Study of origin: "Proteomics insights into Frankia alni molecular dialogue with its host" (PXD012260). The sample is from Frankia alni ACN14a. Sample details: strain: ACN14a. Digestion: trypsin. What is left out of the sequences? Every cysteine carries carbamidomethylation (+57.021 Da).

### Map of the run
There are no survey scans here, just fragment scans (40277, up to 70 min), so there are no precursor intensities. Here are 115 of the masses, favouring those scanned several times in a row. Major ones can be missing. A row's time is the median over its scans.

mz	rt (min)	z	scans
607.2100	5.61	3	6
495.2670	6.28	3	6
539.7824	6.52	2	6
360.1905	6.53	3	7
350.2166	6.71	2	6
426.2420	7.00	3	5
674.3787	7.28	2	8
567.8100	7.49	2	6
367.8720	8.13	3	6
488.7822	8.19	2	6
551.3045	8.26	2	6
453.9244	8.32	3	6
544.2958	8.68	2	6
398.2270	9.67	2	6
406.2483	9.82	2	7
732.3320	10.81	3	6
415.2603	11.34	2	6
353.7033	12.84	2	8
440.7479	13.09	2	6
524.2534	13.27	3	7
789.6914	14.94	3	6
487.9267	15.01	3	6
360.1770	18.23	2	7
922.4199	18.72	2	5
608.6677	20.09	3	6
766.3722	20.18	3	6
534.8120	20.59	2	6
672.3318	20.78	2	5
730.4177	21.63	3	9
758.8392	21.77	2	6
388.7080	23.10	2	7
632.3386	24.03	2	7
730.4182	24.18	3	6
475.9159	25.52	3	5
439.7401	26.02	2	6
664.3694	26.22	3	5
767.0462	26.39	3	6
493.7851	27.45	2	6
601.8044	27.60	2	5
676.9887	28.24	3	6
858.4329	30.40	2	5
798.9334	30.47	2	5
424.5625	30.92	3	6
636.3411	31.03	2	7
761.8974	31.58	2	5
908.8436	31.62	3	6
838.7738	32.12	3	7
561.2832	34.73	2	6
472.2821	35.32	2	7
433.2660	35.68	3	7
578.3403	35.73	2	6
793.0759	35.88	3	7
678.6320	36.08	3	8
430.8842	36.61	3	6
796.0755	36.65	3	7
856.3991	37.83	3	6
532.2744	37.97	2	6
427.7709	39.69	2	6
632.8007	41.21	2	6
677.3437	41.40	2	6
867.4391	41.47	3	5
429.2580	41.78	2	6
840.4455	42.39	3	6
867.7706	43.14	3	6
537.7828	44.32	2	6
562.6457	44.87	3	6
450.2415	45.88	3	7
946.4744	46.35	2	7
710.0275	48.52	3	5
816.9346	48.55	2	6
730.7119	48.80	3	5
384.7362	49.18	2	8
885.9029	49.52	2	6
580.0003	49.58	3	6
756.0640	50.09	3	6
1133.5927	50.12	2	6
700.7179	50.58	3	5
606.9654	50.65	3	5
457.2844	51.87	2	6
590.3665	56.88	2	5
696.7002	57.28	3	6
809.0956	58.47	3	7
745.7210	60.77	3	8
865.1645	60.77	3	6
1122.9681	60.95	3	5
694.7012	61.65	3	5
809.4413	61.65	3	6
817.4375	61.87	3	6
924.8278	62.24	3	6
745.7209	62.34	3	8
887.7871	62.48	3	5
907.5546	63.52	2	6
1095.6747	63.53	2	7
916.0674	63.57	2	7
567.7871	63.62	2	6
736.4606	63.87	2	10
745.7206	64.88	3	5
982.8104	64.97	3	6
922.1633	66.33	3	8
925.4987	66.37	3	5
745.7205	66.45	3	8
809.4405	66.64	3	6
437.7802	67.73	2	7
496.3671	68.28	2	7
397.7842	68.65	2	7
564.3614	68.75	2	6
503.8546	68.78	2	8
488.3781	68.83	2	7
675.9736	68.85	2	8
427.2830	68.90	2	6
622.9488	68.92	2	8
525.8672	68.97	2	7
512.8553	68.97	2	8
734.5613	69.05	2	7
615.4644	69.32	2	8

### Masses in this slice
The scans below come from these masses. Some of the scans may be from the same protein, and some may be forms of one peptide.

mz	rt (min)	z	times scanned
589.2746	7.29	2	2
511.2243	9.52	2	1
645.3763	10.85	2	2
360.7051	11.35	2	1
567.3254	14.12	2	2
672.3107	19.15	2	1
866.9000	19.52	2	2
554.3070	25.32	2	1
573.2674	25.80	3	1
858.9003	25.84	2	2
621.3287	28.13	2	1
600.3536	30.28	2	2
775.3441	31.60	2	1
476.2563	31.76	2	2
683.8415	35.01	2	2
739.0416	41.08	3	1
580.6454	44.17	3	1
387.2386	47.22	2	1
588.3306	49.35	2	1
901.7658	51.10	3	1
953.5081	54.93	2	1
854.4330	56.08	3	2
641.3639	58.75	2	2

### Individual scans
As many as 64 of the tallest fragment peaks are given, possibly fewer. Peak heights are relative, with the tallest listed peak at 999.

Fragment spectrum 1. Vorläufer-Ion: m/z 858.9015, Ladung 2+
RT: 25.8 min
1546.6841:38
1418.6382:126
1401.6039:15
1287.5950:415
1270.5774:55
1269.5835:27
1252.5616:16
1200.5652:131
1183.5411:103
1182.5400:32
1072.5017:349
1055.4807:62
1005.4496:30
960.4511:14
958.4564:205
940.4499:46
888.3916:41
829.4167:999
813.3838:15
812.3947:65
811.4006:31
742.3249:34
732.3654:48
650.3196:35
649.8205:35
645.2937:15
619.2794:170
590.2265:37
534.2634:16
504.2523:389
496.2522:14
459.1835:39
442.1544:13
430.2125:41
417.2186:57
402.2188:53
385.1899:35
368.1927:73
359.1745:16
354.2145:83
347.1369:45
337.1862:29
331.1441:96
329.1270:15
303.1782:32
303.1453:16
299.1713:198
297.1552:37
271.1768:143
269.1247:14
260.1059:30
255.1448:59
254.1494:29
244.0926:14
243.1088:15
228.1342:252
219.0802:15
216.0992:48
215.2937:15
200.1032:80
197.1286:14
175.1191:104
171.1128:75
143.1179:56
Proposed peptide: VAGAMSQNEPLDSNQR (confidence 0.99)
Explained peaks: [(175.1191, "y(1)"), (303.1782, "y(2)"), (417.2186, "y(3)"), (504.2523, "y(4)"), (619.2794, "y(5)"), (732.3654, "y(6)"), (829.4167, "y(7)"), (958.4564, "y(8)"), (1072.5017, "y(9)"), (1200.5652, "y(10)"), (1287.5950, "y(11)"), (1418.6382, "y(12)"), (1546.6841, "y(14)"), (171.1128, "b(2)"), (228.1342, "b(3)"), (299.1713, "b(4)"), (430.2125, "b(5)"), (888.3916, "b(9)"), (811.4006, "y(7)-H2O"), (812.3947, "y(7)-NH3"), (940.4499, "y(8)-H2O"), (1055.4807, "y(9)-NH3"), (1182.5400, "y(10)-H2O"), (1183.5411, "y(10)-NH3"), (1269.5835, "y(11)-H2O"), (1270.5774, "y(11)-NH3"), (1401.6039, "y(12)-NH3"), (742.3249, "b(8)-NH3"), (143.1179, "a(2)"), (271.1768, "a(4)"), (402.2188, "a(5)"), (200.1032, "int(AGA)"), (216.0992, "int(SQ)"), (219.0802, "int(MS)"), (243.1088, "int(QN)"), (244.0926, "int(NE)"), (260.1059, "int(GAM)"), (329.1270, "int(MSQ-H2O)"), (331.1441, "int(AGAM)"), (347.1369, "int(MSQ)"), (459.1835, "int(SQNE)")]

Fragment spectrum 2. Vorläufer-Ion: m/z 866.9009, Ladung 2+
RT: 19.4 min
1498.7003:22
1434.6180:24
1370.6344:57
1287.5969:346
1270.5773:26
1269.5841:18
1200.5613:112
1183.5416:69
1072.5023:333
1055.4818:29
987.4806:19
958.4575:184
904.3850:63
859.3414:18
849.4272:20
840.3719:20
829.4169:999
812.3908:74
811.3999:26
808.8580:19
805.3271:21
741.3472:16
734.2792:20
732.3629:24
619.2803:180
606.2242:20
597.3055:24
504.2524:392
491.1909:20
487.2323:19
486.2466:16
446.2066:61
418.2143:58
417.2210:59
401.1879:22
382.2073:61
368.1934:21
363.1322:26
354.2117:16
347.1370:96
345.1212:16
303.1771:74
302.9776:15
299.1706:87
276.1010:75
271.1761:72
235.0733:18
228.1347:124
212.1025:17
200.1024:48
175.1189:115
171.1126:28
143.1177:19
Against scan 1, this peptide measures about 16.00 Da heavier. The peaks in common include scan 1's y(4), y(5), y(6), y(7), y(8), y(9), y(10) and y(11). Shifted by that mass: scan 1's b(5) to 446.2066, b(9) to 904.3850, y(12) to 1434.6180.
Proposed peptide: VAGAM(+15.99)SQNEPLDSNQR (confidence 0.99)
Explained peaks: [(175.1189, "y(1)"), (303.1771, "y(2)"), (417.2210, "y(3)"), (504.2524, "y(4)"), (619.2803, "y(5)"), (732.3629, "y(6)"), (829.4169, "y(7)"), (958.4575, "y(8)"), (1072.5023, "y(9)"), (1200.5613, "y(10)"), (1287.5969, "y(11)"), (1434.6180, "y(12)"), (171.1126, "b(2)"), (228.1347, "b(3)"), (299.1706, "b(4)"), (446.2066, "b(5)"), (904.3850, "b(9)"), (486.2466, "y(4)-H2O"), (811.3999, "y(7)-H2O"), (812.3908, "y(7)-NH3"), (1055.4818, "y(9)-NH3"), (1183.5416, "y(10)-NH3"), (1269.5841, "y(11)-H2O"), (1270.5773, "y(11)-NH3"), (1370.6344, "y(12)-CH4SO"), (808.8580, "y(15)-NH3^2"), (382.2073, "b(5)-CH4SO"), (143.1177, "a(2)"), (271.1761, "a(4)"), (418.2143, "a(5)"), (200.1024, "int(AGA)"), (235.0733, "int(M(+15.99)S)"), (276.1010, "int(GAM(+15.99))"), (345.1212, "int(M(+15.99)SQ-H2O)"), (347.1370, "int(AGAM(+15.99))"), (363.1322, "int(M(+15.99)SQ)")]

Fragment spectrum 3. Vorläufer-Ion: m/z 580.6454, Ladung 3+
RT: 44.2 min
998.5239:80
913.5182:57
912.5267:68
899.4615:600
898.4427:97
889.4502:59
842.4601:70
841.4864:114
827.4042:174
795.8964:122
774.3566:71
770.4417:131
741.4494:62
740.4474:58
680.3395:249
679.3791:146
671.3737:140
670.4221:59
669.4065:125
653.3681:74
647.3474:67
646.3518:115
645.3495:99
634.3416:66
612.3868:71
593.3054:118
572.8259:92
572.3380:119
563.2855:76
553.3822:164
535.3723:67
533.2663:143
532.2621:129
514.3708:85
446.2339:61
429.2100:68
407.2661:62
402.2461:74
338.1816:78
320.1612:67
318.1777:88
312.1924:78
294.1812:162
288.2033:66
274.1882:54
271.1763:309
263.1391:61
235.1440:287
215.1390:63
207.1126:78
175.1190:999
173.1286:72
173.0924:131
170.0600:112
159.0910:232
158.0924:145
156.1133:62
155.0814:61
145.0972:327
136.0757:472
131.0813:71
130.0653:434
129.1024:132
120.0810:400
Proposed peptide: KVGELGSVAAFSFQNGK selected as M+1 (confidence 0.99)
Explained peaks: [(318.1777, "y(3)"), (446.2339, "y(4)"), (593.3054, "y(5)"), (680.3395, "y(6)"), (827.4042, "y(7)"), (898.4427, "y(8)"), (671.3737, "b(7)"), (770.4417, "b(8)"), (841.4864, "b(9)"), (647.3474, "b(13)^2"), (129.1024, "y(1)-H2O"), (429.2100, "y(4)-NH3"), (653.3681, "b(7)-H2O"), (120.0810, "imm(F)")]

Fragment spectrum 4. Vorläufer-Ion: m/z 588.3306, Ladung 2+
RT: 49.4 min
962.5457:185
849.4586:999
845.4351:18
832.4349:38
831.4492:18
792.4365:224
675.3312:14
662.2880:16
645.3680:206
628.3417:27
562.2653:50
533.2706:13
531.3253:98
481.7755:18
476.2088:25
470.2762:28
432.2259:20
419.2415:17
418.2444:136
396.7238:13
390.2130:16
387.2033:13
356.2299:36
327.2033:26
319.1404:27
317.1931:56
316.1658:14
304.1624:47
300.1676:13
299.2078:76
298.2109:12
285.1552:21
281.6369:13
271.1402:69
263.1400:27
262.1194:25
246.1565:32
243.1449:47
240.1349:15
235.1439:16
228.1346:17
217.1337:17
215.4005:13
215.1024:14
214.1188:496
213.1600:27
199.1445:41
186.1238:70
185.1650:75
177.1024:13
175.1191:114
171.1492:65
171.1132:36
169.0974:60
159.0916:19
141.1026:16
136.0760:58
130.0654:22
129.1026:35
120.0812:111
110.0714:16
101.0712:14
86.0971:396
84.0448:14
Proposed peptide: GGVIGFNLTAAR (confidence 0.99)
Explained peaks: [(175.1191, "y(1)"), (246.1565, "y(2)"), (317.1931, "y(3)"), (418.2444, "y(4)"), (531.3253, "y(5)"), (645.3680, "y(6)"), (792.4365, "y(7)"), (396.7238, "y(7)^2"), (849.4586, "y(8)"), (962.5457, "y(9)"), (481.7755, "y(9)^2"), (214.1188, "b(3)"), (327.2033, "b(4)"), (300.1676, "y(3)-NH3"), (628.3417, "y(6)-NH3"), (831.4492, "y(8)-H2O"), (832.4349, "y(8)-NH3"), (186.1238, "a(3)"), (299.2078, "a(4)"), (171.1132, "int(IG)"), (185.1650, "int(VI-CO)"), (213.1600, "int(VI)"), (228.1346, "int(NL)"), (262.1194, "int(FN)"), (319.1404, "int(GFN)"), (432.2259, "int(IGFN)"), (86.0971, "imm(L/I)"), (120.0812, "imm(F)")]

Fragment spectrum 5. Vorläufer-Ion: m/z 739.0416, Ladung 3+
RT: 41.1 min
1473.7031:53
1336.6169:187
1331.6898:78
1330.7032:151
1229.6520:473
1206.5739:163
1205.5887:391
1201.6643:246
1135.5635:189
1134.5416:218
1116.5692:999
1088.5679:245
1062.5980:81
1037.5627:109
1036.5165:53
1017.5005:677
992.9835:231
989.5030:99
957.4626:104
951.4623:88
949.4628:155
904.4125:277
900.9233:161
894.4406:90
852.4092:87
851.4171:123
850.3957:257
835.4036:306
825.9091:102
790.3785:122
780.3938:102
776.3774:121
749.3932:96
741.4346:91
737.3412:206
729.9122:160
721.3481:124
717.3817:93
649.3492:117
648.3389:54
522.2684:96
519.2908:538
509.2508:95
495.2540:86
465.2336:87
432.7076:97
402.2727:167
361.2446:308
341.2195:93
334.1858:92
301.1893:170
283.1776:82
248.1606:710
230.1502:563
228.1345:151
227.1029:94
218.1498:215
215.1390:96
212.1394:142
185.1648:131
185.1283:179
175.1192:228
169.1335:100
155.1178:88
Proposed peptide: TKAIMPVHMAGQVSDMDALAK selected as M+1 (confidence 0.99)
Explained peaks: [(218.1498, "y(2)"), (402.2727, "y(4)"), (648.3389, "y(6)"), (850.3957, "y(8)"), (949.4628, "y(9)"), (1134.5416, "y(11)"), (1205.5887, "y(12)"), (1336.6169, "y(13)"), (1473.7031, "y(14)"), (737.3412, "y(14)^2"), (835.4036, "y(16)^2"), (900.9233, "y(17)^2"), (957.4626, "y(18)^2"), (992.9835, "y(19)^2"), (230.1502, "b(2)"), (301.1893, "b(3)"), (741.4346, "b(7)"), (212.1394, "b(2)-H2O"), (283.1776, "b(3)-H2O"), (717.3817, "b(14)-H2O^2"), (334.1858, "int(PVH)")]

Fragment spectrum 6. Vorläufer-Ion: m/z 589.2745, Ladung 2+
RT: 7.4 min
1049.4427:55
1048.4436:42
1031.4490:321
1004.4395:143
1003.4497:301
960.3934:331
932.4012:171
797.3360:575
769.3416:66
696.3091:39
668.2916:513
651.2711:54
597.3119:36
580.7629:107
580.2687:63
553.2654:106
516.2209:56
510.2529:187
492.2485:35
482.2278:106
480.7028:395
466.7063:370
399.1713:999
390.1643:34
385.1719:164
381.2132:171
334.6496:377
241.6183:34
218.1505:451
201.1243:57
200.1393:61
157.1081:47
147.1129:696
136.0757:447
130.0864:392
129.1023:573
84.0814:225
Proposed peptide: RMGHADEYAK (confidence 0.99)
Explained peaks: [(147.1129, "y(1)"), (218.1505, "y(2)"), (381.2132, "y(3)"), (510.2529, "y(4)"), (482.2278, "b(4)"), (553.2654, "b(5)"), (668.2916, "b(6)"), (334.6496, "b(6)^2"), (797.3360, "b(7)"), (399.1713, "b(7)^2"), (960.3934, "b(8)"), (480.7028, "b(8)^2"), (516.2209, "b(9)^2"), (129.1023, "y(1)-H2O"), (130.0864, "y(1)-NH3"), (200.1393, "y(2)-H2O"), (201.1243, "y(2)-NH3"), (492.2485, "y(4)-H2O"), (651.2711, "b(6)-NH3"), (390.1643, "b(7)-H2O^2"), (769.3416, "a(7)"), (932.4012, "a(8)"), (580.2687, "parent-H2O^2"), (580.7629, "parent-NH3^2"), (84.0814, "imm(K-NH3)"), (136.0757, "imm(Y)")]

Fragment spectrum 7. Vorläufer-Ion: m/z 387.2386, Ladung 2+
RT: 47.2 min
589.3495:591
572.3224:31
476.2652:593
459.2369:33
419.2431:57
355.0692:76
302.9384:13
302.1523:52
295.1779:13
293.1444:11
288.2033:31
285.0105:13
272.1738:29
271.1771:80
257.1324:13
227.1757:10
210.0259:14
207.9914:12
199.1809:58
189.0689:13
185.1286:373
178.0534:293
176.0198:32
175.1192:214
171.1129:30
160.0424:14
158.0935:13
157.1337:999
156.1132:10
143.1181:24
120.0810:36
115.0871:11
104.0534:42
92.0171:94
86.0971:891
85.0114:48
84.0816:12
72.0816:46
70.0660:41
Proposed peptide: ALLGMLR (confidence 0.85); alternatively ALIGMLR (confidence 0.15)
The sequence fits with Ile and with Leu.
Explained peaks, taking the likeliest candidate: [(175.1192, "y(1)"), (288.2033, "y(2)"), (419.2431, "y(3)"), (476.2652, "y(4)"), (589.3495, "y(5)"), (295.1779, "y(5)^2"), (185.1286, "b(2)"), (158.0935, "y(1)-NH3"), (271.1771, "y(2)-NH3"), (459.2369, "y(4)-NH3"), (572.3224, "y(5)-NH3"), (157.1337, "a(2)"), (143.1181, "int(LG-CO)"), (171.1129, "int(LG)"), (189.0689, "int(GM)"), (199.1809, "int(LL-CO)"), (227.1757, "int(LL)"), (302.1523, "int(LGM)"), (86.0971, "imm(L/I)"), (104.0534, "imm(M)")]

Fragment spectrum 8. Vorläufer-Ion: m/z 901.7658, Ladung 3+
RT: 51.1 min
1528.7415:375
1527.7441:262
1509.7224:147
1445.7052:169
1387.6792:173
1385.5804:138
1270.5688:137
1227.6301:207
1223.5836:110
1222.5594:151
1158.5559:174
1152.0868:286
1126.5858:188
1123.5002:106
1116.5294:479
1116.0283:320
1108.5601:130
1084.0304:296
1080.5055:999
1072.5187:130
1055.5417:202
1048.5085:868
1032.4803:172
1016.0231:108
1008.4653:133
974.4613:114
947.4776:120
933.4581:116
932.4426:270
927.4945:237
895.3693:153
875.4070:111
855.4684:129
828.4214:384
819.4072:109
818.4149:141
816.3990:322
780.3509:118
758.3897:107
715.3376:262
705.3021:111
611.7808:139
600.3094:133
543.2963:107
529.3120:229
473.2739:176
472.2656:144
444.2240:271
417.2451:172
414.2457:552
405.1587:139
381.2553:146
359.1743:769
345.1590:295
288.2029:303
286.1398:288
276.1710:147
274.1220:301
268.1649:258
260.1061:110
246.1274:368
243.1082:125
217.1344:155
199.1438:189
Proposed peptide: VVCIAPGTFFTPAYRM(+15.99)EEAEAQAK selected as M+1 (confidence 0.90)
Explained peaks: [(417.2451, "y(4)"), (875.4070, "y(8)"), (1080.5055, "y(19)^2"), (1116.0283, "y(20)^2"), (199.1438, "b(2)"), (359.1743, "b(3)"), (543.2963, "b(5)"), (1445.7052, "y(13)-CH4SO"), (1048.5085, "y(19)-CH4SO^2"), (1084.0304, "y(20)-CH4SO^2"), (345.1590, "int(CIA)"), (444.2240, "int(VCIA)"), (1116.5294, "y(20)^2 13C")]

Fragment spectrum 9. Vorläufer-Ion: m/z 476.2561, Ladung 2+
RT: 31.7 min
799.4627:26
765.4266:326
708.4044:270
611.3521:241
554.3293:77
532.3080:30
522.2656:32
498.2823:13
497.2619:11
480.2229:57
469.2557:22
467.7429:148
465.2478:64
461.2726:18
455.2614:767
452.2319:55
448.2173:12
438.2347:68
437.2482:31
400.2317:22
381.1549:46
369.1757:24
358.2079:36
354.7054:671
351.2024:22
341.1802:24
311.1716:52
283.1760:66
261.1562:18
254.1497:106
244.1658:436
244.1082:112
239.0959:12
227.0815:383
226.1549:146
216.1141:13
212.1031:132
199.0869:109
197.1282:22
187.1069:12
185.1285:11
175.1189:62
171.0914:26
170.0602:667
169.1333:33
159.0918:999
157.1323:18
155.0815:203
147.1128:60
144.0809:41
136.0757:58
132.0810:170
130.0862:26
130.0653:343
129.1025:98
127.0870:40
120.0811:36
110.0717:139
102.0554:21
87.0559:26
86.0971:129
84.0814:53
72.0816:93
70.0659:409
Proposed peptide: WGPGVPNPK (confidence 0.99)
Explained peaks: [(147.1128, "y(1)"), (244.1658, "y(2)"), (358.2079, "y(3)"), (455.2614, "y(4)"), (554.3293, "y(5)"), (611.3521, "y(6)"), (708.4044, "y(7)"), (354.7054, "y(7)^2"), (765.4266, "y(8)"), (244.1082, "b(2)"), (129.1025, "y(1)-H2O"), (130.0862, "y(1)-NH3"), (226.1549, "y(2)-H2O"), (341.1802, "y(3)-NH3"), (437.2482, "y(4)-H2O"), (438.2347, "y(4)-NH3"), (216.1141, "a(2)"), (467.7429, "parent-NH3^2"), (127.0870, "int(GP-CO)"), (155.0815, "int(GP)"), (169.1333, "int(VP-CO)"), (197.1282, "int(VP)"), (212.1031, "int(PN)"), (254.1497, "int(PGV)"), (311.1716, "int(VPN)"), (351.2024, "int(PGVP)"), (465.2478, "int(PGVPN)"), (70.0659, "imm(P)"), (72.0816, "imm(V)"), (84.0814, "imm(K-NH3)"), (87.0559, "imm(N)"), (159.0918, "imm(W)")]

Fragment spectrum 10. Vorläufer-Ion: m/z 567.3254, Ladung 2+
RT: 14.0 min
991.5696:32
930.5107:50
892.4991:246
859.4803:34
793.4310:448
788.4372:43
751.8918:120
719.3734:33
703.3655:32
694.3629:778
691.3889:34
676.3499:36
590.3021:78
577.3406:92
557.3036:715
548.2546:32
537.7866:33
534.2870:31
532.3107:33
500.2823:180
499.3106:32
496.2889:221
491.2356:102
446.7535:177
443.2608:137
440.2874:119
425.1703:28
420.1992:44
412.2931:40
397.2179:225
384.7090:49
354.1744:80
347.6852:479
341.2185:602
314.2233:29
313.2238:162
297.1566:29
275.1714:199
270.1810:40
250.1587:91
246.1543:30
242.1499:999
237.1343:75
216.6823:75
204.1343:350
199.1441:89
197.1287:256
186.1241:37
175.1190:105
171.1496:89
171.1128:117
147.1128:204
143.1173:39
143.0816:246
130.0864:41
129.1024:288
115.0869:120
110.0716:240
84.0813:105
Proposed peptide: AAVVVHGGPAAGK (confidence 0.99)
Explained peaks: [(147.1128, "y(1)"), (204.1343, "y(2)"), (275.1714, "y(3)"), (443.2608, "y(5)"), (500.2823, "y(6)"), (557.3036, "y(7)"), (694.3629, "y(8)"), (347.6852, "y(8)^2"), (793.4310, "y(9)"), (397.2179, "y(9)^2"), (892.4991, "y(10)"), (446.7535, "y(10)^2"), (991.5696, "y(11)"), (496.2889, "y(11)^2"), (143.0816, "b(2)"), (242.1499, "b(3)"), (341.2185, "b(4)"), (440.2874, "b(5)"), (577.3406, "b(6)"), (691.3889, "b(8)"), (788.4372, "b(9)"), (859.4803, "b(10)"), (930.5107, "b(11)"), (129.1024, "y(1)-H2O"), (130.0864, "y(1)-NH3"), (186.1241, "y(2)-H2O"), (115.0869, "a(2)"), (313.2238, "a(4)"), (412.2931, "a(5)"), (143.1173, "int(AV-CO)"), (171.1128, "int(AV)"), (171.1496, "int(VV-CO)"), (199.1441, "int(VV)"), (237.1343, "int(VH)"), (270.1810, "int(AVV)"), (297.1566, "int(GPAA)"), (84.0813, "imm(K-NH3)"), (110.0716, "imm(H)")]

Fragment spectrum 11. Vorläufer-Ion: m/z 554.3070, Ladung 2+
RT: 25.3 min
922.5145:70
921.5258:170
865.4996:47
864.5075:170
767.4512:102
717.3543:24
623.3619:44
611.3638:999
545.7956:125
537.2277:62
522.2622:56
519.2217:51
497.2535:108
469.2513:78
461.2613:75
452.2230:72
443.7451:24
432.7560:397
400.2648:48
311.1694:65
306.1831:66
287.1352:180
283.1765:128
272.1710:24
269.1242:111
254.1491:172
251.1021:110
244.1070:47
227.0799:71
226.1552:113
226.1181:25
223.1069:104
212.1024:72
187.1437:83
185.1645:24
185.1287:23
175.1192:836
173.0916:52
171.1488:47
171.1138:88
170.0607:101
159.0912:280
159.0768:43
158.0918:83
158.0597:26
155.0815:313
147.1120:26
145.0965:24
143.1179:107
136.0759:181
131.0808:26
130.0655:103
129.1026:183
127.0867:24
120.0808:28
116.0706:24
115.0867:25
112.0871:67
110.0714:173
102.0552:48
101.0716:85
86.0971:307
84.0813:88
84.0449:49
Against scan 9, this peptide measures about 156.10 Da heavier. The peaks in common include that scan's b(2). Shifted by that mass, divided by the ion's charge: that scan's y(2) to 400.2648 (y(3) here), y(4) to 611.3638 (y(5) here), y(6) to 767.4512 (y(7) here), y(7) to 864.5075 (y(8) here), y(7)^2 to 432.7560 (y(8)^2 here).
Proposed peptide: WGPGVPNPKR (confidence 0.99)
Explained peaks: [(175.1192, "y(1)"), (400.2648, "y(3)"), (611.3638, "y(5)"), (306.1831, "y(5)^2"), (767.4512, "y(7)"), (864.5075, "y(8)"), (432.7560, "y(8)^2"), (921.5258, "y(9)"), (461.2613, "y(9)^2"), (244.1070, "b(2)"), (497.2535, "b(5)"), (158.0918, "y(1)-NH3"), (545.7956, "parent-NH3^2"), (127.0867, "int(GP-CO)"), (155.0815, "int(GP)"), (212.1024, "int(PN)"), (226.1552, "int(PK)"), (254.1491, "int(PGV)"), (311.1694, "int(VPN)"), (84.0813, "imm(K-NH3)"), (112.0871, "imm(R-NH3)"), (159.0912, "imm(W)")]

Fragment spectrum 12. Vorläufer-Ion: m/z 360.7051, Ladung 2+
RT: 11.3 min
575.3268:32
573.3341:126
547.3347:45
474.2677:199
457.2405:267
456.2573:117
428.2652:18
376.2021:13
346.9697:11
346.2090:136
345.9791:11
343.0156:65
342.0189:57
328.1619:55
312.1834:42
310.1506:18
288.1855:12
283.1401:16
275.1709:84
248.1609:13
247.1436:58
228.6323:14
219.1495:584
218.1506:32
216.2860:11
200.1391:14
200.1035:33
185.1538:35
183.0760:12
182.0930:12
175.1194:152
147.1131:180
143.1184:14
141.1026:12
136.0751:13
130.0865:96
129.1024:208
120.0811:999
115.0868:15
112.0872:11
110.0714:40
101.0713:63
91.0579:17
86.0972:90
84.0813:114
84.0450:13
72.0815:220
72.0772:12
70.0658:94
Proposed peptide: FVQAGAK (confidence 0.99)
Explained peaks: [(147.1131, "y(1)"), (218.1506, "y(2)"), (275.1709, "y(3)"), (346.2090, "y(4)"), (474.2677, "y(5)"), (573.3341, "y(6)"), (247.1436, "b(2)"), (129.1024, "y(1)-H2O"), (130.0865, "y(1)-NH3"), (200.1391, "y(2)-H2O"), (457.2405, "y(5)-NH3"), (219.1495, "a(2)"), (200.1035, "int(QA)"), (328.1619, "int(QAGA)"), (72.0815, "imm(V)"), (84.0450, "imm(Q-NH3)"), (84.0813, "imm(K-NH3)"), (101.0713, "imm(Q)"), (120.0811, "imm(F)")]

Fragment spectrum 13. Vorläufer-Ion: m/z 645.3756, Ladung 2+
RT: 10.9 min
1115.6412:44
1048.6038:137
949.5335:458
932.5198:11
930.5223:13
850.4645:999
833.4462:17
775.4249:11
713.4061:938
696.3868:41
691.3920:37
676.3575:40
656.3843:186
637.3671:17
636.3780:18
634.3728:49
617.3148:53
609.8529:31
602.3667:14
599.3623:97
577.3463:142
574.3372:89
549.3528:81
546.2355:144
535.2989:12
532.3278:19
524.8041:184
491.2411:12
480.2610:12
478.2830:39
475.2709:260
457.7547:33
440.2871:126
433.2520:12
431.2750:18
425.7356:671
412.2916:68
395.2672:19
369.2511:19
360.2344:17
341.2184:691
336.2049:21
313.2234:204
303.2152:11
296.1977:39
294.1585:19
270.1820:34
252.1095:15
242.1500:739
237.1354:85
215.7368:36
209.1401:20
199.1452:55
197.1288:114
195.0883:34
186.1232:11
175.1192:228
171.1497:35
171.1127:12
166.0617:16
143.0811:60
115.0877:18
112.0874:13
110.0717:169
Relative to scan 10, this peptide measures about 156.10 Da heavier. Recurring here: scan 10's b(2), b(3), b(4), b(5), b(6), b(8) and b(11). Moved by the same mass: scan 10's y(1) to 303.2152 (y(2) here), y(2) to 360.2344 (y(3) here), y(3) to 431.2750 (y(4) here), y(5) to 599.3623 (y(6) here), y(6) to 656.3843 (y(7) here).
Proposed peptide: AAVVVHGGPAAGKR (confidence 0.99)
Explained peaks: [(175.1192, "y(1)"), (303.2152, "y(2)"), (360.2344, "y(3)"), (431.2750, "y(4)"), (599.3623, "y(6)"), (656.3843, "y(7)"), (713.4061, "y(8)"), (850.4645, "y(9)"), (425.7356, "y(9)^2"), (949.5335, "y(10)"), (475.2709, "y(10)^2"), (1048.6038, "y(11)"), (524.8041, "y(11)^2"), (574.3372, "y(12)^2"), (609.8529, "y(13)^2"), (143.0811, "b(2)"), (242.1500, "b(3)"), (341.2184, "b(4)"), (440.2871, "b(5)"), (577.3463, "b(6)"), (634.3728, "b(7)"), (691.3920, "b(8)"), (930.5223, "b(11)"), (1115.6412, "b(13)"), (833.4462, "y(9)-NH3"), (115.0877, "a(2)"), (313.2234, "a(4)"), (412.2916, "a(5)"), (549.3528, "a(6)"), (171.1127, "int(AV)"), (171.1497, "int(VV-CO)"), (186.1232, "int(GK)"), (195.0883, "int(HG)"), (199.1452, "int(VV)"), (209.1401, "int(VH-CO)"), (237.1354, "int(VH)"), (252.1095, "int(HGG)"), (270.1820, "int(AVV)"), (294.1585, "int(VHG)"), (336.2049, "int(VVH)"), (369.2511, "int(AVVV)"), (110.0717, "imm(H)"), (112.0874, "imm(R-NH3)")]

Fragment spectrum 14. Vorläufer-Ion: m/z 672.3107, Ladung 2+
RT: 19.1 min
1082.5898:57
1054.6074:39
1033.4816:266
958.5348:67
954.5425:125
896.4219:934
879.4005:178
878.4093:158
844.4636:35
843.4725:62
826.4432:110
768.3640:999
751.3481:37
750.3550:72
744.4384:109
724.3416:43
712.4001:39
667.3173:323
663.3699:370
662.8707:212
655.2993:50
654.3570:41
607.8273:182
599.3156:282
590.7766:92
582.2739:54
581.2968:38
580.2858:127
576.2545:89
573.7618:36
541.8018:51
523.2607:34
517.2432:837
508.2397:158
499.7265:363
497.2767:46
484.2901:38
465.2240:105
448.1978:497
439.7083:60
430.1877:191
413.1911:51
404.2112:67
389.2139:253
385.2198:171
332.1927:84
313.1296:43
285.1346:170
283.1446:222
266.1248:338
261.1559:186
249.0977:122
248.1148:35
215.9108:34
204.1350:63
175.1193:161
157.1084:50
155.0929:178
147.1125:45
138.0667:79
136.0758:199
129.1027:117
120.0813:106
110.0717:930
Proposed peptide: YFHQTSGSNFR (confidence 0.99)
Explained peaks: [(175.1193, "y(1)"), (523.2607, "y(4)"), (580.2858, "y(5)"), (667.3173, "y(6)"), (768.3640, "y(7)"), (896.4219, "y(8)"), (1033.4816, "y(9)"), (517.2432, "y(9)^2"), (590.7766, "y(10)^2"), (448.1978, "b(3)"), (576.2545, "b(4)"), (157.1084, "y(1)-H2O"), (750.3550, "y(7)-H2O"), (878.4093, "y(8)-H2O"), (879.4005, "y(8)-NH3"), (439.7083, "y(8)-H2O^2"), (508.2397, "y(9)-H2O^2"), (430.1877, "b(3)-H2O"), (283.1446, "a(2)"), (266.1248, "int(HQ)"), (285.1346, "int(FH)"), (413.1911, "int(FHQ)"), (110.0717, "imm(H)"), (120.0813, "imm(F)"), (136.0758, "imm(Y)")]
Likely co-fragmented peptide: RIDVDLNKGAGGK, charge 2, m/z 671.88; its peaks: y(1) 147.1125, y(2) 204.1350, y(3) 261.1559, y(4) 332.1927, b(3) 385.2198, y(5) 389.2139, b(4) 484.2901, b(5) 599.3156, b(6) 712.4001, y(8) 744.4384, b(7) 826.4432, b(8) 954.5425, y(10) 958.5348, b(10) 1082.5898

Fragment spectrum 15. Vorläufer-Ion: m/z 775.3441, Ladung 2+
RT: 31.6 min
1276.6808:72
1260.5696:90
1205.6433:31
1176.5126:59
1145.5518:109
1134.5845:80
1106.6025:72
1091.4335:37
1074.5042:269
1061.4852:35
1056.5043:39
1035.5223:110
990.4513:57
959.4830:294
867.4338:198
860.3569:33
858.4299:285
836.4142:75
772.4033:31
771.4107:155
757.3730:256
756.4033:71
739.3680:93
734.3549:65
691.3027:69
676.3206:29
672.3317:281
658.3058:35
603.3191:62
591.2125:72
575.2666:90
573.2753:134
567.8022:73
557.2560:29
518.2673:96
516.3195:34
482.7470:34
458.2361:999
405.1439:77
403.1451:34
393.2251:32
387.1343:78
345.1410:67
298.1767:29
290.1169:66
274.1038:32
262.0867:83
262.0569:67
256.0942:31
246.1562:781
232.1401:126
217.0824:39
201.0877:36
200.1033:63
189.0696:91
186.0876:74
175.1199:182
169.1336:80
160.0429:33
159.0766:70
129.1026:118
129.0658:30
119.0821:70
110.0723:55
Proposed peptide: MGTDADTSVVDPDAR (confidence 0.99)
Explained peaks: [(175.1199, "y(1)"), (246.1562, "y(2)"), (458.2361, "y(4)"), (672.3317, "y(6)"), (858.4299, "y(8)"), (959.4830, "y(9)"), (1074.5042, "y(10)"), (1145.5518, "y(11)"), (573.2753, "y(11)^2"), (1260.5696, "y(12)"), (189.0696, "b(2)"), (290.1169, "b(3)"), (405.1439, "b(4)"), (591.2125, "b(6)"), (1056.5043, "y(10)-H2O"), (387.1343, "b(4)-H2O"), (159.0766, "int(GT)"), (217.0824, "int(TD)"), (256.0942, "int(GTD-H2O)"), (274.1038, "int(GTD)"), (345.1410, "int(GTDA)"), (403.1451, "int(TDAD)")]
Likely co-fragmented peptide: TCLDAAEVSAADDGR, charge 2, m/z 775.84; its peaks: y(2) 232.1401, b(2) 262.0867, y(7) 691.3027, y(10) 990.4513, y(11) 1061.4852, y(12) 1176.5126

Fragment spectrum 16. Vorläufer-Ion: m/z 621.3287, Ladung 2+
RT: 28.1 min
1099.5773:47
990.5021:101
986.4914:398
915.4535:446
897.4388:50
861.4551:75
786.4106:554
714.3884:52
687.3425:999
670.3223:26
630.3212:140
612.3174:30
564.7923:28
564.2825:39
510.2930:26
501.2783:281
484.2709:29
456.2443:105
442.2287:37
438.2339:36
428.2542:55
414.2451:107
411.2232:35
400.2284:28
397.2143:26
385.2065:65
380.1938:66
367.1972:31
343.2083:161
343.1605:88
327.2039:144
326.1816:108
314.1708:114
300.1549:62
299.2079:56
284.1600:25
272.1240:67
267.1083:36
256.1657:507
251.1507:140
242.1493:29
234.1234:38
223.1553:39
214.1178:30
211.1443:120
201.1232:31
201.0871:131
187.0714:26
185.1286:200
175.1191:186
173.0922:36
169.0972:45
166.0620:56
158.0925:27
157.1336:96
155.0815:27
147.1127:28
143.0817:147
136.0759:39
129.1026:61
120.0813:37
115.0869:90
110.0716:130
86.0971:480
Proposed peptide: AALAEVGESAPAR (confidence 0.99)
Explained peaks: [(175.1191, "y(1)"), (343.2083, "y(3)"), (414.2451, "y(4)"), (501.2783, "y(5)"), (630.3212, "y(6)"), (687.3425, "y(7)"), (786.4106, "y(8)"), (915.4535, "y(9)"), (986.4914, "y(10)"), (1099.5773, "y(11)"), (143.0817, "b(2)"), (256.1657, "b(3)"), (327.2039, "b(4)"), (456.2443, "b(5)"), (158.0925, "y(1)-NH3"), (326.1816, "y(3)-NH3"), (670.3223, "y(7)-NH3"), (897.4388, "y(9)-H2O"), (438.2339, "b(5)-H2O"), (115.0869, "a(2)"), (299.2079, "a(4)"), (428.2542, "a(5)"), (612.3174, "parent-H2O^2"), (157.1336, "int(AL-CO)"), (169.0972, "int(AP)"), (173.0922, "int(AE-CO)"), (185.1286, "int(AL)"), (187.0714, "int(GE)"), (201.0871, "int(AE)"), (300.1549, "int(AEV)"), (314.1708, "int(LAE)"), (385.2065, "int(ALAE)"), (86.0971, "imm(L/I)")]

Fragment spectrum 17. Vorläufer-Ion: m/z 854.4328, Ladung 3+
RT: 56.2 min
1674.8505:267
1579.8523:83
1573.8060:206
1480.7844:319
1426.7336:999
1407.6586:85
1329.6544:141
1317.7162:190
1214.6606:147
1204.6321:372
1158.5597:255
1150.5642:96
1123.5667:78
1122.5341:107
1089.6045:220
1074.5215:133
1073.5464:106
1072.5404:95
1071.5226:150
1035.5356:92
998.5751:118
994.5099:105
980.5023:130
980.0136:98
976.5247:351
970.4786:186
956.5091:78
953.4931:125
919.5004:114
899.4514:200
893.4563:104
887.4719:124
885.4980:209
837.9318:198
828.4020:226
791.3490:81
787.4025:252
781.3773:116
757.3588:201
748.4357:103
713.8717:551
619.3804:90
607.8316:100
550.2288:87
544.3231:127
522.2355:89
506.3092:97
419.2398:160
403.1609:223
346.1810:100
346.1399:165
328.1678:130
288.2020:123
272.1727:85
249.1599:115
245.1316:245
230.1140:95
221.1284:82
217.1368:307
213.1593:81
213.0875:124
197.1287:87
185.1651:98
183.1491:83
Proposed peptide: LMTAGEGGAVTFPDSELHEIAFLR (confidence 0.99)
Explained peaks: [(288.2020, "y(2)"), (506.3092, "y(4)"), (619.3804, "y(5)"), (748.4357, "y(6)"), (885.4980, "y(7)"), (998.5751, "y(8)"), (1214.6606, "y(10)"), (607.8316, "y(10)^2"), (1329.6544, "y(11)"), (1426.7336, "y(12)"), (713.8717, "y(12)^2"), (1573.8060, "y(13)"), (787.4025, "y(13)^2"), (1674.8505, "y(14)"), (837.9318, "y(14)^2"), (887.4719, "y(15)^2"), (980.0136, "y(18)^2"), (245.1316, "b(2)"), (346.1810, "b(3)"), (1035.5356, "y(19)-H2O^2"), (1150.5642, "y(22)-NH3^2"), (328.1678, "b(3)-H2O"), (970.4786, "b(11)-H2O"), (217.1368, "a(2)"), (213.0875, "int(PD)"), (230.1140, "int(TAG)")]

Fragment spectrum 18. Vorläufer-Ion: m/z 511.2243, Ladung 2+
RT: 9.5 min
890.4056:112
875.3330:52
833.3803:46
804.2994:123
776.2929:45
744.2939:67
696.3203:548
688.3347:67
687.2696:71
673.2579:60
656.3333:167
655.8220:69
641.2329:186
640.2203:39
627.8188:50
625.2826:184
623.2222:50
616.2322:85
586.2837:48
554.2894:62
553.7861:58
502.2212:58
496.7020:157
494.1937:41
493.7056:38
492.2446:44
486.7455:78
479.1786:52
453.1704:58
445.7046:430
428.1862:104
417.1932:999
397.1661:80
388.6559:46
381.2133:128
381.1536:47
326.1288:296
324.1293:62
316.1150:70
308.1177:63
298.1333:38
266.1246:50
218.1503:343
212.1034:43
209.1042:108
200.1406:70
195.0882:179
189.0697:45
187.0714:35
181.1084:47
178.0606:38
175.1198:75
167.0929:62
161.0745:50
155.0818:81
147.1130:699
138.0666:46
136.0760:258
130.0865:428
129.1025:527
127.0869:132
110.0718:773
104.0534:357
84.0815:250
Against scan 6, this peptide measures about 156.10 Da lighter. Recurring here: that scan's y(1), y(2) and y(3). Moved by the same mass: scan 6's b(4) to 326.1288 (b(3) here), b(5) to 397.1661 (b(4) here), b(7) to 641.2329 (b(6) here), b(8) to 804.2994 (b(7) here).
Proposed peptide: MGHADEYAK (confidence 0.99)
Explained peaks: [(147.1130, "y(1)"), (218.1503, "y(2)"), (381.2133, "y(3)"), (625.2826, "y(5)"), (696.3203, "y(6)"), (833.3803, "y(7)"), (417.1932, "y(7)^2"), (890.4056, "y(8)"), (445.7046, "y(8)^2"), (189.0697, "b(2)"), (326.1288, "b(3)"), (397.1661, "b(4)"), (641.2329, "b(6)"), (804.2994, "b(7)"), (875.3330, "b(8)"), (129.1025, "y(1)-H2O"), (130.0865, "y(1)-NH3"), (200.1406, "y(2)-H2O"), (492.2446, "y(4)-H2O"), (308.1177, "b(3)-H2O"), (623.2222, "b(6)-H2O"), (161.0745, "a(2)"), (298.1333, "a(3)"), (502.2212, "parent-H2O^2"), (167.0929, "int(GH-CO)"), (181.1084, "int(HA-CO)"), (187.0714, "int(AD)"), (195.0882, "int(GH)"), (209.1042, "int(HA)"), (266.1246, "int(GHA)"), (316.1150, "int(ADE)"), (324.1293, "int(HAD)"), (381.1536, "int(GHAD)"), (453.1704, "int(HADE)"), (479.1786, "int(ADEY)"), (84.0815, "imm(K-NH3)"), (104.0534, "imm(M)"), (110.0718, "imm(H)"), (136.0760, "imm(Y)")]

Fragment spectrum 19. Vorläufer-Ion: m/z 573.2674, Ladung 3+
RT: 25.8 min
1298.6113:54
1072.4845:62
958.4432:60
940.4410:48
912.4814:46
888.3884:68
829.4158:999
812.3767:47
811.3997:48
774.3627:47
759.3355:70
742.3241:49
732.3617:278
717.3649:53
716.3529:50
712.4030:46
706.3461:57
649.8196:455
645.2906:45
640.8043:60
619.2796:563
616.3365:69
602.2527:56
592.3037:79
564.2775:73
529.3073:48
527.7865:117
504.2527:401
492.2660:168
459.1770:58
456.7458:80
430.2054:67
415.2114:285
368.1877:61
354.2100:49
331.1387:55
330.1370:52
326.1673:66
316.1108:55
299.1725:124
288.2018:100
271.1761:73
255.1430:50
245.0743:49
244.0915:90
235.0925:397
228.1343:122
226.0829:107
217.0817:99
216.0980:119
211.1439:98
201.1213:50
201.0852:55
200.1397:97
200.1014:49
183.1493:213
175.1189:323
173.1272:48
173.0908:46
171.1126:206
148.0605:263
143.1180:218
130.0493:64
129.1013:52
Proposed peptide: VAGAMSQNEPLDSNQR selected as M+1 (confidence 0.85)
Explained peaks: [(175.1189, "y(1)"), (504.2527, "y(4)"), (619.2796, "y(5)"), (732.3617, "y(6)"), (829.4158, "y(7)"), (415.2114, "y(7)^2"), (171.1126, "b(2)"), (228.1343, "b(3)"), (299.1725, "b(4)"), (888.3884, "b(9)"), (602.2527, "y(5)-NH3"), (811.3997, "y(7)-H2O"), (940.4410, "y(8)-H2O"), (742.3241, "b(8)-NH3"), (143.1180, "a(2)"), (200.1397, "a(3)"), (271.1761, "a(4)"), (183.1493, "int(PL-CO)"), (200.1014, "int(AGA)"), (211.1439, "int(PL)"), (216.0980, "int(SQ)"), (226.0829, "int(NE-H2O)"), (244.0915, "int(NE)")]

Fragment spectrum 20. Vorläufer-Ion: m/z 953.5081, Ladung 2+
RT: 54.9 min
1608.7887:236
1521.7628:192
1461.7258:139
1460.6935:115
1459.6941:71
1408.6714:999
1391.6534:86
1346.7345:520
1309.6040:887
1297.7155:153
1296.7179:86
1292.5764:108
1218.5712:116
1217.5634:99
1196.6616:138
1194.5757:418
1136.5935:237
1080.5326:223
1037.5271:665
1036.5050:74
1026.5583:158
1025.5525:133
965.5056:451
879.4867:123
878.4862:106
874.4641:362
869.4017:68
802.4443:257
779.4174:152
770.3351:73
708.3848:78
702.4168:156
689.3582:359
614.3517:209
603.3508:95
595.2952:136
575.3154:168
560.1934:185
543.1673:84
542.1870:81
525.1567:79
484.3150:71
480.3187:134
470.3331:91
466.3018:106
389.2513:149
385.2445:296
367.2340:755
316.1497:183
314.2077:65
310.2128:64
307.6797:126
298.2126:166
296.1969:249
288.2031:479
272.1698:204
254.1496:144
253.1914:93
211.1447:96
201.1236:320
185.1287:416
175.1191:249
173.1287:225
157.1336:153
Proposed peptide: LALSIVDNDYINGETIR (confidence 0.90)
Explained peaks: [(175.1191, "y(1)"), (288.2031, "y(2)"), (389.2513, "y(3)"), (575.3154, "y(5)"), (689.3582, "y(6)"), (802.4443, "y(7)"), (965.5056, "y(8)"), (1080.5326, "y(9)"), (1194.5757, "y(10)"), (1309.6040, "y(11)"), (1408.6714, "y(12)"), (1521.7628, "y(13)"), (1608.7887, "y(14)"), (185.1287, "b(2)"), (298.2126, "b(3)"), (385.2445, "b(4)"), (1292.5764, "y(11)-NH3"), (1391.6534, "y(12)-NH3"), (367.2340, "b(4)-H2O"), (480.3187, "b(5)-H2O"), (157.1336, "a(2)"), (173.1287, "int(LS-CO)"), (201.1236, "int(LS)"), (296.1969, "int(LSI-H2O)"), (314.2077, "int(LSI)")]

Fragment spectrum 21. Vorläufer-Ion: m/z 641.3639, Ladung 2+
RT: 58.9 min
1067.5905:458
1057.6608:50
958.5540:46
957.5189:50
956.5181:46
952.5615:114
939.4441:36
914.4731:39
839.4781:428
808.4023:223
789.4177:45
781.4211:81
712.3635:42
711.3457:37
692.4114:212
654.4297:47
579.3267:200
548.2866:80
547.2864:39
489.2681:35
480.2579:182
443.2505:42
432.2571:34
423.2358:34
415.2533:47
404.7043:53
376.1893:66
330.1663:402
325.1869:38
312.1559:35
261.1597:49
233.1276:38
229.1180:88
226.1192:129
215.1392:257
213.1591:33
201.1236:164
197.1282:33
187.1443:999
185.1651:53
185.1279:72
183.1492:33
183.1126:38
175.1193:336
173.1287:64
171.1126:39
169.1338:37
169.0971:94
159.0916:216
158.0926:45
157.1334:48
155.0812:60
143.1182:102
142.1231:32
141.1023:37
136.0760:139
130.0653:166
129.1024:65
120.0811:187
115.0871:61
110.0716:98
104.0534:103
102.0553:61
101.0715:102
Proposed peptide: TIDIFLVGTFR (confidence 0.99)
Explained peaks: [(175.1193, "y(1)"), (423.2358, "y(3)"), (480.2579, "y(4)"), (579.3267, "y(5)"), (692.4114, "y(6)"), (839.4781, "y(7)"), (952.5615, "y(8)"), (1067.5905, "y(9)"), (215.1392, "b(2)"), (330.1663, "b(3)"), (443.2505, "b(4)"), (158.0926, "y(1)-NH3"), (197.1282, "b(2)-H2O"), (312.1559, "b(3)-H2O"), (187.1443, "a(2)"), (415.2533, "a(4)"), (185.1651, "int(LV-CO)"), (201.1236, "int(ID-CO)"), (213.1591, "int(LV)"), (229.1180, "int(ID)"), (261.1597, "int(IF)"), (376.1893, "int(DIF)"), (489.2681, "int(IDIF)"), (120.0811, "imm(F)")]

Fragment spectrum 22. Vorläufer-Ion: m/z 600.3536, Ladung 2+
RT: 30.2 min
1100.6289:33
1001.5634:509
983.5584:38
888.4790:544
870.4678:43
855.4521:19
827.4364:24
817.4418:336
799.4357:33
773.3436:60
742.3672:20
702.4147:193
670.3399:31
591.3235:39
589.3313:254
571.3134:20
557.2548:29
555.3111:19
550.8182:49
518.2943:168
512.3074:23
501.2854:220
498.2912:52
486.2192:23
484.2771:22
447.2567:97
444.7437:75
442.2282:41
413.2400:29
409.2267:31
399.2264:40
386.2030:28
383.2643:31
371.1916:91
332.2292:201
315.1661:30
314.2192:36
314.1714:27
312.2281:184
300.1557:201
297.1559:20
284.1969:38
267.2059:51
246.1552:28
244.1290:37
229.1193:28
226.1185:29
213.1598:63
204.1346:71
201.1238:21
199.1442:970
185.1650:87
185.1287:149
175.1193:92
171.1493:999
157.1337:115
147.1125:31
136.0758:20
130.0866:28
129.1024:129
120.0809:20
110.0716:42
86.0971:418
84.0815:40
Proposed peptide: VVIADLAADKGK (confidence 0.99)
Explained peaks: [(147.1125, "y(1)"), (204.1346, "y(2)"), (332.2292, "y(3)"), (447.2567, "y(4)"), (518.2943, "y(5)"), (589.3313, "y(6)"), (702.4147, "y(7)"), (817.4418, "y(8)"), (409.2267, "y(8)^2"), (888.4790, "y(9)"), (444.7437, "y(9)^2"), (1001.5634, "y(10)"), (501.2854, "y(10)^2"), (1100.6289, "y(11)"), (550.8182, "y(11)^2"), (199.1442, "b(2)"), (312.2281, "b(3)"), (383.2643, "b(4)"), (498.2912, "b(5)"), (129.1024, "y(1)-H2O"), (130.0866, "y(1)-NH3"), (314.2192, "y(3)-H2O"), (799.4357, "y(8)-H2O"), (870.4678, "y(9)-H2O"), (983.5584, "y(10)-H2O"), (171.1493, "a(2)"), (157.1337, "int(IA-CO)"), (185.1287, "int(IA)"), (185.1650, "int(VI-CO)"), (201.1238, "int(DL-CO)"), (213.1598, "int(VI)"), (229.1193, "int(DL)"), (244.1290, "int(DK)"), (284.1969, "int(VIA)"), (300.1557, "int(IAD)"), (315.1661, "int(ADK)"), (371.1916, "int(ADLA)"), (386.2030, "int(AADK)"), (399.2264, "int(VIAD)"), (413.2400, "int(IADL)"), (84.0815, "imm(K-NH3)"), (86.0971, "imm(L/I)")]

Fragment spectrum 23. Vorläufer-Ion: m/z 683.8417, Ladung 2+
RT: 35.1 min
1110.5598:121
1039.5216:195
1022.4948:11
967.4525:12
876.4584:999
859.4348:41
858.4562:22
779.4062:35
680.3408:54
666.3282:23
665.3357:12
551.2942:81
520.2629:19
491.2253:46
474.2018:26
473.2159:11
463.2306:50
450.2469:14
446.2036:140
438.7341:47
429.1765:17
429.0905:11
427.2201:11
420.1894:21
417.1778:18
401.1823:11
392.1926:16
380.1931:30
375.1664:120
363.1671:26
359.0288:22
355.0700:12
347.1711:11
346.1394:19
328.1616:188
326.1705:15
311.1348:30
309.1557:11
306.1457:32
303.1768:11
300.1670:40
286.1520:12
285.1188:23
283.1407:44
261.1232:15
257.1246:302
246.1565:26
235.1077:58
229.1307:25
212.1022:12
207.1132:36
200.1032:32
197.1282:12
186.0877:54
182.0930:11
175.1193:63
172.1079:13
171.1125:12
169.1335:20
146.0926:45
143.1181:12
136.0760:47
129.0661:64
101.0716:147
Proposed peptide: AGQAYPVETFQR (confidence 0.99)
Explained peaks: [(175.1193, "y(1)"), (303.1768, "y(2)"), (450.2469, "y(3)"), (551.2942, "y(4)"), (680.3408, "y(5)"), (779.4062, "y(6)"), (876.4584, "y(7)"), (438.7341, "y(7)^2"), (1039.5216, "y(8)"), (520.2629, "y(8)^2"), (1110.5598, "y(9)"), (129.0661, "b(2)"), (257.1246, "b(3)"), (328.1616, "b(4)"), (491.2253, "b(5)"), (286.1520, "y(2)-NH3"), (859.4348, "y(7)-NH3"), (1022.4948, "y(8)-NH3"), (311.1348, "b(4)-NH3"), (473.2159, "b(5)-H2O"), (474.2018, "b(5)-NH3"), (101.0716, "a(2)"), (229.1307, "a(3)"), (300.1670, "a(4)"), (463.2306, "a(5)"), (169.1335, "int(PV-CO)"), (172.1079, "int(QA-CO)"), (186.0877, "int(GQ)"), (197.1282, "int(PV)"), (200.1032, "int(QA)"), (207.1132, "int(AY-CO)"), (235.1077, "int(AY)"), (261.1232, "int(YP)"), (326.1705, "int(PVE)"), (363.1671, "int(QAY)"), (420.1894, "int(GQAY)"), (427.2201, "int(PVET)"), (136.0760, "imm(Y)")]

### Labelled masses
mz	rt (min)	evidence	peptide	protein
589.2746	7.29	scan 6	RMGHADEYAK	3-hydroxyacyl-CoA dehydrogenase (Q0RIQ1)
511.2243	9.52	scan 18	MGHADEYAK	3-hydroxyacyl-CoA dehydrogenase (Q0RIQ1)
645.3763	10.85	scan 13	AAVVVHGGPAAGKR	3-hydroxyacyl-CoA dehydrogenase (Q0RIQ1)
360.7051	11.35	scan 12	FVQAGAK	3-hydroxyacyl-CoA dehydrogenase (Q0RIQ1)
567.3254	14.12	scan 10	AAVVVHGGPAAGK	3-hydroxyacyl-CoA dehydrogenase (Q0RIQ1)
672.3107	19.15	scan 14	YFHQTSGSNFR	gdnA
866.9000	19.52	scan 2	VAGAM(+15.99)SQNEPLDSNQR	3-hydroxyacyl-CoA dehydrogenase (Q0RIQ1)
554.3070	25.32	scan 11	WGPGVPNPKR	3-hydroxyacyl-CoA dehydrogenase (Q0RIQ1)
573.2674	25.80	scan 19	VAGAMSQNEPLDSNQR selected as M+1	3-hydroxyacyl-CoA dehydrogenase (Q0RIQ1)
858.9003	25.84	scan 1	VAGAMSQNEPLDSNQR	3-hydroxyacyl-CoA dehydrogenase (Q0RIQ1)
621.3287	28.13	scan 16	AALAEVGESAPAR	TetR-family transcriptional regulator (Q0RG13)
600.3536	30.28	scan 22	VVIADLAADKGK	3-hydroxyacyl-CoA dehydrogenase (Q0RIQ1)
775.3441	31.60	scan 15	MGTDADTSVVDPDAR	Pyranose oxidase (Glucose 2-oxidase) (Q0RGV3)
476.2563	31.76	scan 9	WGPGVPNPK	3-hydroxyacyl-CoA dehydrogenase (Q0RIQ1)
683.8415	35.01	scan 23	AGQAYPVETFQR	3-hydroxyacyl-CoA dehydrogenase (Q0RIQ1)
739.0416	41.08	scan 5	TKAIMPVHMAGQVSDMDALAK selected as M+1	gdnA
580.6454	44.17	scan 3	KVGELGSVAAFSFQNGK selected as M+1	gdnA
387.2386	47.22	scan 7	ALLGMLR	TetR-family transcriptional regulator (Q0RG13)
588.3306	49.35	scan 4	GGVIGFNLTAAR	3-hydroxyacyl-CoA dehydrogenase (Q0RIQ1)
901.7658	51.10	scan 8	VVCIAPGTFFTPAYRM(+15.99)EEAEAQAK selected as M+1	3-hydroxyacyl-CoA dehydrogenase (Q0RIQ1)
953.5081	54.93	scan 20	LALSIVDNDYINGETIR	3-hydroxyacyl-CoA dehydrogenase (Q0RIQ1)
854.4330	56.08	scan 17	LMTAGEGGAVTFPDSELHEIAFLR	gdnA
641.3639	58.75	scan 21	TIDIFLVGTFR	3-hydroxyacyl-CoA dehydrogenase (Q0RIQ1)

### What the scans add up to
- Scans 1, 2, 4, 6, 8, 9, 10, 11, 12, 13, 18, 19, 20, 21, 22 and 23: 14 peptides of 3-hydroxyacyl-CoA dehydrogenase (FRAAL3974, Q0RIQ1). These scans cover residues 4-22, 60-73, 78-100, 105-120, 146-157 and 166-225 of its 234 residues.
- Scans 3, 5, 14 and 17: 4 peptides of 3-amino-5-hydroxybenzoic acid synthase (gdnA, Q0RS85). These scans cover residues 132-152, 177-217 and 229-239 of its 391 residues.
- Scans 7 and 16: 2 peptides of TetR-family transcriptional regulator (FRAAL4935, Q0RG13). These scans cover residues 83-95 and 168-174 of its 211 residues.